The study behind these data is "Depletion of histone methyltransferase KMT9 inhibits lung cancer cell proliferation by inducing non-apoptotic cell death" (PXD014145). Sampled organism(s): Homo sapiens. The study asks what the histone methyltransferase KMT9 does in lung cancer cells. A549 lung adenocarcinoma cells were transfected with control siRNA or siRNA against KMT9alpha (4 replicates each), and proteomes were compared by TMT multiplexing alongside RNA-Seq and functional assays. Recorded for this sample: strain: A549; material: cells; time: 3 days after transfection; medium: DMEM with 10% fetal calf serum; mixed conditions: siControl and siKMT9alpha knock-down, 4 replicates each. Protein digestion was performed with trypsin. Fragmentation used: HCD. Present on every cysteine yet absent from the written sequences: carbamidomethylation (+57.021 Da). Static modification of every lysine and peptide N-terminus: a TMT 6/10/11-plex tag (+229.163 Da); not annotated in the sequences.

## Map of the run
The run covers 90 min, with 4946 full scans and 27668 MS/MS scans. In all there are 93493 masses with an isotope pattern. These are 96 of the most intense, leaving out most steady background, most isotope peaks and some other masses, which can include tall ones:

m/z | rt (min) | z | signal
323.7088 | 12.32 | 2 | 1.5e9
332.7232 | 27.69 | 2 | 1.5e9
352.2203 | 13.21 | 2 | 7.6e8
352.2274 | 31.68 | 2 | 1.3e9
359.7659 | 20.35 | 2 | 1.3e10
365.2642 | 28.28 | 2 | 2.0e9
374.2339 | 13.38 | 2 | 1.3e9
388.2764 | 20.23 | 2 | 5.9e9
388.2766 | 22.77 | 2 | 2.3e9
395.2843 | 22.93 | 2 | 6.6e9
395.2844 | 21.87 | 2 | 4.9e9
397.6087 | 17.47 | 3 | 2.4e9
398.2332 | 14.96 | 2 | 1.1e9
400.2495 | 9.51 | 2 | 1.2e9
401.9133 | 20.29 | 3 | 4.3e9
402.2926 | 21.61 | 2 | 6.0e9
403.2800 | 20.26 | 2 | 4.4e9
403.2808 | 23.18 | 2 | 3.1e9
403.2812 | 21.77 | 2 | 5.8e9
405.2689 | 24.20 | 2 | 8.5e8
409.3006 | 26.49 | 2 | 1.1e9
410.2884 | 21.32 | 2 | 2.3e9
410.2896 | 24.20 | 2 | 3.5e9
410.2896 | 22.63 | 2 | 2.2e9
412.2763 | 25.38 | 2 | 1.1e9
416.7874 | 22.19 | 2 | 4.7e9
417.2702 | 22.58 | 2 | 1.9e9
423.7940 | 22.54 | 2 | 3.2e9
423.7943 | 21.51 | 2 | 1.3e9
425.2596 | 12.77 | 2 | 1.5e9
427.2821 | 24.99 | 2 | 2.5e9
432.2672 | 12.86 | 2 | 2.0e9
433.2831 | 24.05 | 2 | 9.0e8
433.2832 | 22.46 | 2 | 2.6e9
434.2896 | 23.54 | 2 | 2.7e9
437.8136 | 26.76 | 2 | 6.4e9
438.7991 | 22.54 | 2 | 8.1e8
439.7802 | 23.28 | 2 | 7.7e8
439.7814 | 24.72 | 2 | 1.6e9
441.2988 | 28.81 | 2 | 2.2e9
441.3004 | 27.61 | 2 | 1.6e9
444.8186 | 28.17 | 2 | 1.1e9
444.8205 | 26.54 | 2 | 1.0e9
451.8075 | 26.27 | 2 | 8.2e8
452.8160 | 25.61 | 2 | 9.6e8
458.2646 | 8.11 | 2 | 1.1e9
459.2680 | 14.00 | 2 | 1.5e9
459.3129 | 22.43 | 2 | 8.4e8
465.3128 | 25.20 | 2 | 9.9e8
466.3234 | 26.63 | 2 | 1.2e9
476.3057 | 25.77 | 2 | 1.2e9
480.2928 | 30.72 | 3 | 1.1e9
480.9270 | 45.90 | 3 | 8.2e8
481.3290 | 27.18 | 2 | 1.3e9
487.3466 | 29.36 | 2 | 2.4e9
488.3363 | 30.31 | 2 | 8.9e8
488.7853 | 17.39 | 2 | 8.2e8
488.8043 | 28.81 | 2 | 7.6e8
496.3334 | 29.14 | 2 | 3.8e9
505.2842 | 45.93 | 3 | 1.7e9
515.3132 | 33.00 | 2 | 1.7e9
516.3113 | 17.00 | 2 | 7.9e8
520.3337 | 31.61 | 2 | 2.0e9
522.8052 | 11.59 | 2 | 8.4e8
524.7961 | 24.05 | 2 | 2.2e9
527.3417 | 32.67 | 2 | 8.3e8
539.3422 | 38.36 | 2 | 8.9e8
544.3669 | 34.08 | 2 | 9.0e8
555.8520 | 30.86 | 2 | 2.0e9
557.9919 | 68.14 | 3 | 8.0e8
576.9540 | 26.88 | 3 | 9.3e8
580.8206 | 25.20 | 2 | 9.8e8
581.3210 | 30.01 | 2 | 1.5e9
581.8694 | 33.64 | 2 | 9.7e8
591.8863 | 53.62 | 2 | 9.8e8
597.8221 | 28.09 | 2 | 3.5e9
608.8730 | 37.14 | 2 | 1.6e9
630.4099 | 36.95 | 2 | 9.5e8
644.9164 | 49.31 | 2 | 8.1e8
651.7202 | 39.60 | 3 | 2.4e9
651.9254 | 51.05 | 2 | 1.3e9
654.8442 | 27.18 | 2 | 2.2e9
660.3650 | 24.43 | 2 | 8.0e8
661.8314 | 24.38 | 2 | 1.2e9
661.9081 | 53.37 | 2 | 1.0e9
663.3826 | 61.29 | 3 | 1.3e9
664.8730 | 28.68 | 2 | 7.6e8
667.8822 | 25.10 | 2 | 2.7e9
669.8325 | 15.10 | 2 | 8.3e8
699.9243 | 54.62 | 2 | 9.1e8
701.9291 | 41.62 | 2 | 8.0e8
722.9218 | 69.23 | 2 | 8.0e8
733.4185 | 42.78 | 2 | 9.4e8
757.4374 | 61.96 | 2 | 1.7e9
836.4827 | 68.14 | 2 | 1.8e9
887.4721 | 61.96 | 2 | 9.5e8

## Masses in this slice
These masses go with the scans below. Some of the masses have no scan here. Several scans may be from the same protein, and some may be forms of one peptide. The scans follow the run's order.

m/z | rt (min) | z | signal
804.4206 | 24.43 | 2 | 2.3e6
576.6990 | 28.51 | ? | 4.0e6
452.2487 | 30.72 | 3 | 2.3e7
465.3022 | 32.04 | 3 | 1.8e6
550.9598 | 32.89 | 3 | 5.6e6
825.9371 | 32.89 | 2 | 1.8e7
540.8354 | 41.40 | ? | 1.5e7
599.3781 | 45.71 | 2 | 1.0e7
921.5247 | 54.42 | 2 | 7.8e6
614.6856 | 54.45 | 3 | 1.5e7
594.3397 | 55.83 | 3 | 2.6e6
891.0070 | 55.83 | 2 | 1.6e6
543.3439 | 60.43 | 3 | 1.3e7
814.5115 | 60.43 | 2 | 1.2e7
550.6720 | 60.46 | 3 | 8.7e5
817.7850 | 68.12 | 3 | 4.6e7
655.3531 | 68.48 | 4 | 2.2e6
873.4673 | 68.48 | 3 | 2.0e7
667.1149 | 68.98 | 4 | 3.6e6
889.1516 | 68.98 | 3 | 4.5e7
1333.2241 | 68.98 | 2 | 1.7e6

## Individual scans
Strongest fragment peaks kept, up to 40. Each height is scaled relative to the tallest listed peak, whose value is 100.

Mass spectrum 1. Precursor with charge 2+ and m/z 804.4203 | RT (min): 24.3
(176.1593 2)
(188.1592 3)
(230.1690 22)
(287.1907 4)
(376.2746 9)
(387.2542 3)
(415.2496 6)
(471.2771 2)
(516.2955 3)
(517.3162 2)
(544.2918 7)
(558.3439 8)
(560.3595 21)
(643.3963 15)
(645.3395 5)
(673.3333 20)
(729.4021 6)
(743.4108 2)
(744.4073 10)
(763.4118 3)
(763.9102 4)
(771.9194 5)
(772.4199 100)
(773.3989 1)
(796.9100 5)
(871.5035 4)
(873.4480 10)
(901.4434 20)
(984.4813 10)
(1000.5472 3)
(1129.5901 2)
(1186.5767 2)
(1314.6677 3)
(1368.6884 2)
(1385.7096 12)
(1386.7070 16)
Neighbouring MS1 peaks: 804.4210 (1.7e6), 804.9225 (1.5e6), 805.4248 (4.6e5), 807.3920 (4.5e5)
Explained peaks: 376.2746 = y1, 560.3595 = y3, 287.1907 = b1, 415.2496 = b2, 544.2918 = b3, 673.3333 = b4, 901.4434 = b6, 643.3963 = y4-CH4SO, 871.5035 = y6-CH4SO, 1000.5472 = y7-CH4SO, 1129.5901 = y8-CH4SO, 984.4813 = b7-CH4SO, 387.2542 = a2, 516.2955 = a3, 645.3395 = a4, 873.4480 = a6, 772.4199 = p-CH4SO 2+, 230.1690 = intact tag
Rank 1: GQEEVEM(ox)PSK
Confidence: 99%
Source protein: Protein RRP5 homolog (PDCD11, Q14690)

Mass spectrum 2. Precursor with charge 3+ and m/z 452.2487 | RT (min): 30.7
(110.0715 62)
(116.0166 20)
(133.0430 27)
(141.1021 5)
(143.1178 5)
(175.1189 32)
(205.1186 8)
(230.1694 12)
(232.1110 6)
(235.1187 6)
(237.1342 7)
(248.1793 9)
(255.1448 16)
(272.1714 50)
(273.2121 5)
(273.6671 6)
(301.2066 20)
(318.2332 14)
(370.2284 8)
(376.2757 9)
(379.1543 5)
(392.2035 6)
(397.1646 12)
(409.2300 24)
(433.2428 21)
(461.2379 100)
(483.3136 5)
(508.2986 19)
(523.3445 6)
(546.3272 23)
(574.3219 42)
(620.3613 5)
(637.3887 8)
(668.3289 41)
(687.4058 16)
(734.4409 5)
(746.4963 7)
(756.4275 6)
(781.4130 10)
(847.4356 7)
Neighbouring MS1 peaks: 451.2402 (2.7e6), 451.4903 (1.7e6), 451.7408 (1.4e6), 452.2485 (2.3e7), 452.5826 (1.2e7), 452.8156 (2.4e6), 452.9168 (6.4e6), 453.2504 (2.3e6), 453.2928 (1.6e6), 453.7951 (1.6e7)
Explained peaks: 175.1189 = y1, 272.1714 = y2, 409.2300 = y3, 205.1186 = y3 2+, 508.2986 = y4, 668.3289 = y5, 781.4130 = y6, 301.2066 = b1, 461.2379 = b2, 574.3219 = b3, 687.4058 = b4, 847.4356 = b5, 255.1448 = y2-NH3, 392.2035 = y3-NH3, 273.2121 = a1, 433.2428 = a2, 546.3272 = a3, 235.1187 = int. HP, 237.1342 = int. VH, 397.1646 = int. CVH, 110.0715 = H immonium, 133.0430 = C(cam) immonium, 230.1694 = intact tag
Rank 1: ACILCVHPR
Confidence: 99%
Source protein: Protein RRP5 homolog (PDCD11, Q14690)

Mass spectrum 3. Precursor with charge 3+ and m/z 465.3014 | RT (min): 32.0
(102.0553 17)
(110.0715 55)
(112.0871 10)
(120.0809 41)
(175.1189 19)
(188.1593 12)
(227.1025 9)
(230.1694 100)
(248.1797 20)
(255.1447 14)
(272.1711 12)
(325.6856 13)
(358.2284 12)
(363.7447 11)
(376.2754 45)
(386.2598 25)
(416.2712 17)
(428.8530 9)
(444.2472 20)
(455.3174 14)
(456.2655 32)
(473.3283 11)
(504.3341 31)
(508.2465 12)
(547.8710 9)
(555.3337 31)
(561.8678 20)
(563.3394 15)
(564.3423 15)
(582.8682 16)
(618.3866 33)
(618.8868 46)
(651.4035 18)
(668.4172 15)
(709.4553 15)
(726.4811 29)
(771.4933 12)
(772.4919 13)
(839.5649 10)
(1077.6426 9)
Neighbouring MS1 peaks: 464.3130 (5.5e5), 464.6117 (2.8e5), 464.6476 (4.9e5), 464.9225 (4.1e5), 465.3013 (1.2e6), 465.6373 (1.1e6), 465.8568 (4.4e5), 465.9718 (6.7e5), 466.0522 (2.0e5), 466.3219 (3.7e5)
Explained peaks: 175.1189 = y1, 272.1711 = y2, 726.4811 = y4, 363.7447 = y4 2+, 839.5649 = y5, 456.2655 = b2, 555.3337 = b3, 668.4172 = b4, 561.8678 = b6 2+, 255.1447 = y2-NH3, 709.4553 = y4-NH3, 102.0553 = E immonium, 112.0871 = R-NH3 immonium, 230.1694 = intact tag
Rank 1: PEVLPKPR
Confidence: 99%
Source protein: Cytochrome c oxidase subunit 6C (COX6C, P09669)

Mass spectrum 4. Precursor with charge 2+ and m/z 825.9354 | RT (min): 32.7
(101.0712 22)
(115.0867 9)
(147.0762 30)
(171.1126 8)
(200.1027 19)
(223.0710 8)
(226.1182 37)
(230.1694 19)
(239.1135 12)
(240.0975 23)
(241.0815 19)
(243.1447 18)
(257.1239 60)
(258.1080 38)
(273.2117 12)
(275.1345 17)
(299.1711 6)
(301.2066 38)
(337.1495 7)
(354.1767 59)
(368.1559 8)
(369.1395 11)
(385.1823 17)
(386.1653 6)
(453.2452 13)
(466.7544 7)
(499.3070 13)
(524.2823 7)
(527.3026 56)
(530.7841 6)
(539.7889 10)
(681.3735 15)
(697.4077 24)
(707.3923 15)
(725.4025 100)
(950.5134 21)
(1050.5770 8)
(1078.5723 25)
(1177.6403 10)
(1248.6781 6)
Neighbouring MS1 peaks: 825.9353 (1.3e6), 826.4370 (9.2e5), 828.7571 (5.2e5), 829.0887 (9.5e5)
Explained peaks: 147.0762 = y1, 275.1345 = y2, 301.2066 = b1, 527.3026 = b3, 725.4025 = b5, 950.5134 = b7, 1078.5723 = b8, 1177.6403 = b9, 1248.6781 = b10, 257.1239 = y2-H2O, 258.1080 = y2-NH3, 385.1823 = y3-H2O, 386.1653 = y3-NH3, 707.3923 = b5-H2O, 273.2117 = a1, 499.3070 = a3, 697.4077 = a5, 1050.5770 = a8, 171.1126 = int. VA, 200.1027 = int. AQ, 226.1182 = int. PQ, 299.1711 = int. QVA, 354.1767 = int. PQQ, 453.2452 = int. PQQV, 524.2823 = int. PQQVA, 101.0712 = Q immonium, 230.1694 = intact tag
Rank 1: APEPTPQQVAQQQ
Confidence: 99%
Source protein: Chromodomain-helicase-DNA-binding protein 4 (CHD4, Q14839)

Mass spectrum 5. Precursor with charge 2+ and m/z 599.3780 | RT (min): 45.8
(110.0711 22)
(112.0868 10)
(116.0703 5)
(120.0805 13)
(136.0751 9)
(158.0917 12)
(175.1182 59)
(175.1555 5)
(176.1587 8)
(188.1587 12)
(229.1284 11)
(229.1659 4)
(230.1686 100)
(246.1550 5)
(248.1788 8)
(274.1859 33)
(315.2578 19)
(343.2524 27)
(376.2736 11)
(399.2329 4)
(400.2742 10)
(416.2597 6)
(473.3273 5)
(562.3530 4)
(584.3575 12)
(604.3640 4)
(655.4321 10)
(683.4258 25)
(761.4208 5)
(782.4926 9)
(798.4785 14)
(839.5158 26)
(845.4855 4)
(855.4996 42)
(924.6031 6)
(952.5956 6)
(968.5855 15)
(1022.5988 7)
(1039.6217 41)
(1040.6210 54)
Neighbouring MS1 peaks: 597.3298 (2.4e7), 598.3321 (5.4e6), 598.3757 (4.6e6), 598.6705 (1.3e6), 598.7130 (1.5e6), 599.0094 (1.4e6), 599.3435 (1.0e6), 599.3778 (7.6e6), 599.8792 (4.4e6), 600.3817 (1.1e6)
Explained peaks: 175.1182 = y1, 246.1550 = y2, 416.2597 = y4, 798.4785 = y8, 855.4996 = y9, 343.2524 = b1, 400.2742 = b2, 584.3575 = b4, 683.4258 = b5, 782.4926 = b6, 839.5158 = b7, 952.5956 = b8, 158.0917 = y1-NH3, 229.1284 = y2-NH3, 399.2329 = y4-NH3, 315.2578 = a1, 655.4321 = a5, 924.6031 = a8, 112.0868 = R-NH3 immonium, 230.1686 = intact tag
Rank 1: LGPSVVGLAR
Confidence: 99%
Source protein: Protein RRP5 homolog (PDCD11, Q14690)

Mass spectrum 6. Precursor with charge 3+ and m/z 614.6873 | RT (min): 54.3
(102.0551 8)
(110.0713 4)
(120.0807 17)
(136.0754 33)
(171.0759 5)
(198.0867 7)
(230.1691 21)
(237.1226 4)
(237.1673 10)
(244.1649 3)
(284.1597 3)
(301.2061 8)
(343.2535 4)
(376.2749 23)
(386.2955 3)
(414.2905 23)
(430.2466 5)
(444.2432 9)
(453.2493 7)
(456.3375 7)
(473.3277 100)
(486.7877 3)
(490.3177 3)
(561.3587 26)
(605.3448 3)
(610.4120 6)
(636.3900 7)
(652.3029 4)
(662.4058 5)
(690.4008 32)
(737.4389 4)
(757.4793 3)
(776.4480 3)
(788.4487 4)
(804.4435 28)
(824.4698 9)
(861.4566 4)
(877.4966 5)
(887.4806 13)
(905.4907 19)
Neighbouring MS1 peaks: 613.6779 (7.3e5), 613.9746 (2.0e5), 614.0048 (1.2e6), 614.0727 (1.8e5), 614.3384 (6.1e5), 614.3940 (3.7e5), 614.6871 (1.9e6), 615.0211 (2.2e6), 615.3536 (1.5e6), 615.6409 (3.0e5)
Explained peaks: 376.2749 = y1, 473.3277 = y2, 237.1673 = y2 2+, 636.3900 = y3, 737.4389 = y4, 824.4698 = y5, 301.2061 = b1, 414.2905 = b2, 561.3587 = b3, 690.4008 = b4, 804.4435 = b5, 905.4907 = b6, 887.4806 = b6-H2O, 386.2955 = a2, 662.4058 = a4, 776.4480 = a5, 877.4966 = a6, 102.0551 = E immonium, 120.0807 = F immonium, 136.0754 = Y immonium, 230.1691 = intact tag
Rank 1: AIFENTLSTYPK
Confidence: 99%
Source protein: Protein RRP5 homolog (PDCD11, Q14690)

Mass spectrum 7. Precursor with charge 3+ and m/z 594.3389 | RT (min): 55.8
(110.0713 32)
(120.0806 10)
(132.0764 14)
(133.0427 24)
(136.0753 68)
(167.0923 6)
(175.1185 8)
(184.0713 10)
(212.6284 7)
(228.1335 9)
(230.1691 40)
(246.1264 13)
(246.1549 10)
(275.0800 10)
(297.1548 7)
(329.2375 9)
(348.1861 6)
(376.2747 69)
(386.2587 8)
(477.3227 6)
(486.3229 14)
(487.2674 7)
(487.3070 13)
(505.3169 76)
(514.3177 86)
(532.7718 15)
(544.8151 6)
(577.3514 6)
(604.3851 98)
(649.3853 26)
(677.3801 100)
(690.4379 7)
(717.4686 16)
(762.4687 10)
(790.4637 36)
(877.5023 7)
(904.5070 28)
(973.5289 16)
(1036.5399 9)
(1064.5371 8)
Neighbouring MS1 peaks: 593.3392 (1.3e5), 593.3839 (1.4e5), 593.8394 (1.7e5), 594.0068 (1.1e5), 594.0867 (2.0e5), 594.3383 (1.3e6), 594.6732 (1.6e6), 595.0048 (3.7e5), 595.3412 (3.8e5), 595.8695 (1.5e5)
Explained peaks: 376.2747 = y1, 505.3169 = y2, 604.3851 = y3, 717.4686 = y4, 877.5023 = y5, 329.2375 = b1, 386.2587 = b2, 514.3177 = b3, 677.3801 = b4, 790.4637 = b5, 904.5070 = b6, 1064.5371 = b7, 487.3070 = y2-H2O, 973.5289 = y6-H2O, 487.2674 = y6-H2O 2+, 486.3229 = a3, 649.3853 = a4, 762.4687 = a5, 1036.5399 = a7, 228.1335 = int. LN, 275.0800 = int. NC, 133.0427 = C(cam) immonium, 136.0753 = Y immonium, 230.1691 = intact tag
Rank 1: VGQYLNCIVEK
Confidence: 99%
Source protein: Protein RRP5 homolog (PDCD11, Q14690)

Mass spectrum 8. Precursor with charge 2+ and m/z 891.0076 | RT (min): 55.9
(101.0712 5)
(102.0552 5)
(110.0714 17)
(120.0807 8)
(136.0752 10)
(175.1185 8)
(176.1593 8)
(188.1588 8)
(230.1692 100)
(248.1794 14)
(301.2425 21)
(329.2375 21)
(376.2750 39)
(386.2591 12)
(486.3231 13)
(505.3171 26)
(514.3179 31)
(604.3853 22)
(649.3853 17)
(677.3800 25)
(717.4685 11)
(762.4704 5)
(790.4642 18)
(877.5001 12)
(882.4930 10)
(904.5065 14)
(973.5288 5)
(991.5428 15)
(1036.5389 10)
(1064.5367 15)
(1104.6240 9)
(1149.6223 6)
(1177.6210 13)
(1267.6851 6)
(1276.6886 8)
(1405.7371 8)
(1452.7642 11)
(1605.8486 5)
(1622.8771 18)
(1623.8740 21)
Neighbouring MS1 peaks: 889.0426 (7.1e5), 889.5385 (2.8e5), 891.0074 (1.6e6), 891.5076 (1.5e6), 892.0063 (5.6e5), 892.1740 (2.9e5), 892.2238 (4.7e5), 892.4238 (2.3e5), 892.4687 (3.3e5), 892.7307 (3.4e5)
Same neutral mass as scan 7, in a different charge state and at about the same time. Shared peaks include scan 7's b5, b6, b7, y1, y2, y3, y4 and y5.
Explained peaks: 376.2750 = y1, 505.3171 = y2, 604.3853 = y3, 717.4685 = y4, 877.5001 = y5, 991.5428 = y6, 1104.6240 = y7, 1267.6851 = y8, 1452.7642 = y10, 329.2375 = b1, 386.2591 = b2, 514.3179 = b3, 677.3800 = b4, 790.4642 = b5, 904.5065 = b6, 1064.5367 = b7, 1177.6210 = b8, 1276.6886 = b9, 1405.7371 = b10, 973.5288 = y6-H2O, 301.2425 = a1, 486.3231 = a3, 649.3853 = a4, 762.4704 = a5, 1036.5389 = a7, 1149.6223 = a8, 882.4930 = p-NH3 2+, 101.0712 = Q immonium, 102.0552 = E immonium, 136.0752 = Y immonium, 230.1692 = intact tag
Rank 1: VGQYLNCIVEK
Confidence: 99%
Source protein: Protein RRP5 homolog (PDCD11, Q14690)

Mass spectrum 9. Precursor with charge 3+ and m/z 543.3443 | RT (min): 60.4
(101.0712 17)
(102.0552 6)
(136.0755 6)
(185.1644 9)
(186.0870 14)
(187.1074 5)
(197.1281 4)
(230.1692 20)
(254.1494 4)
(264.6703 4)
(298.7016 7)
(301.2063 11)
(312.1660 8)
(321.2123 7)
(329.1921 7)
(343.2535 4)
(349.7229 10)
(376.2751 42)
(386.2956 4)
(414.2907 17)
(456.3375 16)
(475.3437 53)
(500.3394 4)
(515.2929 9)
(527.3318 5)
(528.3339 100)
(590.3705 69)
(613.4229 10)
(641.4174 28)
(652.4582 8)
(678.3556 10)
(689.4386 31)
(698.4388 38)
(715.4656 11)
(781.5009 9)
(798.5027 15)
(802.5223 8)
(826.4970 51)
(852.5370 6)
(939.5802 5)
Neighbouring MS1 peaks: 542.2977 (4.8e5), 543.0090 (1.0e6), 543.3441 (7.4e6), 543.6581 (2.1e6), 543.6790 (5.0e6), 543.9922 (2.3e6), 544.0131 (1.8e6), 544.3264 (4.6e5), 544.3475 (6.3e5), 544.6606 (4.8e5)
Explained peaks: 376.2751 = y1, 475.3437 = y2, 590.3705 = y3, 689.4386 = y4, 802.5223 = y5, 301.2063 = b1, 414.2907 = b2, 528.3339 = b3, 641.4174 = b4, 698.4388 = b5, 826.4970 = b6, 939.5802 = b7, 386.2956 = a2, 500.3394 = a3, 613.4229 = a4, 798.5027 = a6, 186.0870 = int. GQ, 101.0712 = Q immonium, 230.1692 = intact tag
Rank 1: AINIGQLVDVK
Confidence: 99%
Source protein: Protein RRP5 homolog (PDCD11, Q14690)

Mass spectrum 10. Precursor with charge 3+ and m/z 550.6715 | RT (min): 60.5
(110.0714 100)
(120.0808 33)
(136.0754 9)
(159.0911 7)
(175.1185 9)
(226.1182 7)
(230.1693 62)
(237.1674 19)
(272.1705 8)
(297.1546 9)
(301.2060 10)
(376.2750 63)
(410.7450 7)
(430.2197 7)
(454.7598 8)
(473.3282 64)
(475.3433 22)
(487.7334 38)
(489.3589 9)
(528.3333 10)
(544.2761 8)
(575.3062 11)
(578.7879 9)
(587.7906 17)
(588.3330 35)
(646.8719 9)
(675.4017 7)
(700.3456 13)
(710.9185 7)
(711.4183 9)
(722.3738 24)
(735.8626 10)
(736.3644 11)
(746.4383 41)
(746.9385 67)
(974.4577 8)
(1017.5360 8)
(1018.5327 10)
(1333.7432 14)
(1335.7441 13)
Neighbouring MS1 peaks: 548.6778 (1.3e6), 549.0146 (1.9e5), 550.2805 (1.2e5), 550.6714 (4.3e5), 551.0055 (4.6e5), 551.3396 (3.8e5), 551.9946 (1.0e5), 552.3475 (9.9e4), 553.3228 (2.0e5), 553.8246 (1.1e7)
Explained peaks: 376.2750 = y1, 475.3433 = y2, 711.4183 = y4, 675.4017 = y10 2+, 301.2060 = b1, 528.3333 = b3, 230.1693 = intact tag
Rank 1: AINIGQLVDVK with a sodium ion in place of a proton (+21.982 Da); the site is not settled
Confidence: 40%
Runners-up: anything else (60%)
Source protein: Protein RRP5 homolog (PDCD11, Q14690), if the peptide is right

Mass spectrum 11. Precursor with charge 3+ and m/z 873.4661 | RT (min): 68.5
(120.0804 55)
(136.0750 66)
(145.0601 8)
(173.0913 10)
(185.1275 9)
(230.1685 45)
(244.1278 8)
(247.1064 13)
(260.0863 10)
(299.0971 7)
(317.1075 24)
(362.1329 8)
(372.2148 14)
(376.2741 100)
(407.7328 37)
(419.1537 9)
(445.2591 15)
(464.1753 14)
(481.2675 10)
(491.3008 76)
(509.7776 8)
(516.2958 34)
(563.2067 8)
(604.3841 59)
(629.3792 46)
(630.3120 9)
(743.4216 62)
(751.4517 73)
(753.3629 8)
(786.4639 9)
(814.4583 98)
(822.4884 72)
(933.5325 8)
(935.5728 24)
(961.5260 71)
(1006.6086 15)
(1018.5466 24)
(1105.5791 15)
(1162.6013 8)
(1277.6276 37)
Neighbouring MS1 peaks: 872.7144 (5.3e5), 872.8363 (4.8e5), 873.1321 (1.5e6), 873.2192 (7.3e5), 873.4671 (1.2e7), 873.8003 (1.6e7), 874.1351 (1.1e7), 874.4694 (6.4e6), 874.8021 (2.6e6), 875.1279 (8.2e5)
Explained peaks: 376.2741 = y1, 491.3008 = y2, 604.3841 = y3, 751.4517 = y4, 822.4884 = y5, 935.5728 = y6, 1006.6086 = y7, 445.2591 = b2, 516.2958 = b3, 629.3792 = b4, 743.4216 = b5, 814.4583 = b6, 961.5260 = b7, 1018.5466 = b8, 1105.5791 = b9, 1162.6013 = b10, 1277.6276 = b11, 786.4639 = a6, 933.5325 = a7, 145.0601 = int. GS, 173.0913 = int. TA, 185.1275 = int. AL, 244.1278 = int. TAA, 260.0863 = int. SGD, 317.1075 = int. GSGD, 120.0804 = F immonium, 136.0750 = Y immonium, 230.1685 = intact tag
Rank 1: SQALNAFGSGDYTAAIAFLDK
Confidence: 99%
Source protein: DnaJ homolog subfamily C member 3 (DNAJC3, Q13217)

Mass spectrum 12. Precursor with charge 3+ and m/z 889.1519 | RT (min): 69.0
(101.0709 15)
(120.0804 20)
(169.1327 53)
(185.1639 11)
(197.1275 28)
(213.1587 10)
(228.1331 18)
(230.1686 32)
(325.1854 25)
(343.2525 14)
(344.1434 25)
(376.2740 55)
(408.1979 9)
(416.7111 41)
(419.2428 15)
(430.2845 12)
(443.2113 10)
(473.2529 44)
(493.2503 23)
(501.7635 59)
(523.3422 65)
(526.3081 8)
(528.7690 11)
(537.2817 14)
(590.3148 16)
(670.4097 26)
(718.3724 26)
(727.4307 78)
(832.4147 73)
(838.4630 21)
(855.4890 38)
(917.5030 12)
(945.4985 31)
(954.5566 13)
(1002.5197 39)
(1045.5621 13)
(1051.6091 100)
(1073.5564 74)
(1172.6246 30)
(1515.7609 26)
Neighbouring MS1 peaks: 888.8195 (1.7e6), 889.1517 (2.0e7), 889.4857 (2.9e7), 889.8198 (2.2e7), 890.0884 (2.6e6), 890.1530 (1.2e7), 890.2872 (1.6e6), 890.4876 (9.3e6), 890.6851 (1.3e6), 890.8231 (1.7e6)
Explained peaks: 376.2740 = y1, 523.3422 = y2, 670.4097 = y3, 727.4307 = y4, 855.4890 = y5, 954.5566 = y6, 1051.6091 = y7, 526.3081 = y7 2+, 343.2525 = b1, 430.2845 = b2, 590.3148 = b3, 718.3724 = b4, 832.4147 = b5, 945.4985 = b6, 1002.5197 = b7, 1073.5564 = b8, 1172.6246 = b9, 1515.7609 = b12, 838.4630 = y5-NH3, 917.5030 = a6, 1045.5621 = a8, 169.1327 = int. VP-CO, 185.1639 = int. VL-CO, 197.1275 = int. VP, 213.1587 = int. VL, 228.1331 = int. NL, 325.1854 = int. PVQ, 344.1434 = int. LDD, 443.2113 = int. VLDD, 101.0709 = Q immonium, 120.0804 = F immonium, 230.1686 = intact tag
Rank 1: LSCQNLGAVLDDVPVQGFFK
Confidence: 99%
Source protein: Protein RRP5 homolog (PDCD11, Q14690)

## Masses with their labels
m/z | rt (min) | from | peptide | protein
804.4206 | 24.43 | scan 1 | GQEEVEM(ox)PSK | PDCD11
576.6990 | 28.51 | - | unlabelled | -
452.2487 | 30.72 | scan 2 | ACILCVHPR | PDCD11
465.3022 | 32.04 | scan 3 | PEVLPKPR | COX6C
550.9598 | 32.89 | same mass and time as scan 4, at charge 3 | APEPTPQQVAQQQ | CHD4
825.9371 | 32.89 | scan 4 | APEPTPQQVAQQQ | CHD4
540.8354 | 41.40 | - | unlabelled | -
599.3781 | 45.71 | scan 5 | LGPSVVGLAR | PDCD11
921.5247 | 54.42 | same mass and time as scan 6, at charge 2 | AIFENTLSTYPK | PDCD11
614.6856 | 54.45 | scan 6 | AIFENTLSTYPK | PDCD11
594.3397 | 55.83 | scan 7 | VGQYLNCIVEK | PDCD11
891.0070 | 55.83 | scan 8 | VGQYLNCIVEK | PDCD11
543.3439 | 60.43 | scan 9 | AINIGQLVDVK | PDCD11
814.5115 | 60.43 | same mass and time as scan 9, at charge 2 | AINIGQLVDVK | PDCD11
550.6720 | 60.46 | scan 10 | AINIGQLVDVK + a sodium ion in place of a proton (+21.982 Da) (site open) (only a guess) | PDCD11, if the peptide is right
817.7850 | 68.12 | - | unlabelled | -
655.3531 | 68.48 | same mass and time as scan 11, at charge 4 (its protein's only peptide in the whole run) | SQALNAFGSGDYTAAIAFLDK | DNAJC3 (rests on one peptide)
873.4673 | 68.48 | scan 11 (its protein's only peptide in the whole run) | SQALNAFGSGDYTAAIAFLDK | DNAJC3 (rests on one peptide)
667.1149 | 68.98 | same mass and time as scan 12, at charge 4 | LSCQNLGAVLDDVPVQGFFK | PDCD11
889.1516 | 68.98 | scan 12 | LSCQNLGAVLDDVPVQGFFK | PDCD11
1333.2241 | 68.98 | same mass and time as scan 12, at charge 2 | LSCQNLGAVLDDVPVQGFFK | PDCD11

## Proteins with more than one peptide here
- Scans 1, 2, 5, 6, 7, 8, 9 and 12: 7 peptides of Protein RRP5 homolog (PDCD11, Q14690). These scans cover residues 235-245, 329-337, 359-378, 632-642, 1343-1352, 1446-1455 and 1782-1793 of its 1871 residues. Scan 10 may belong here too.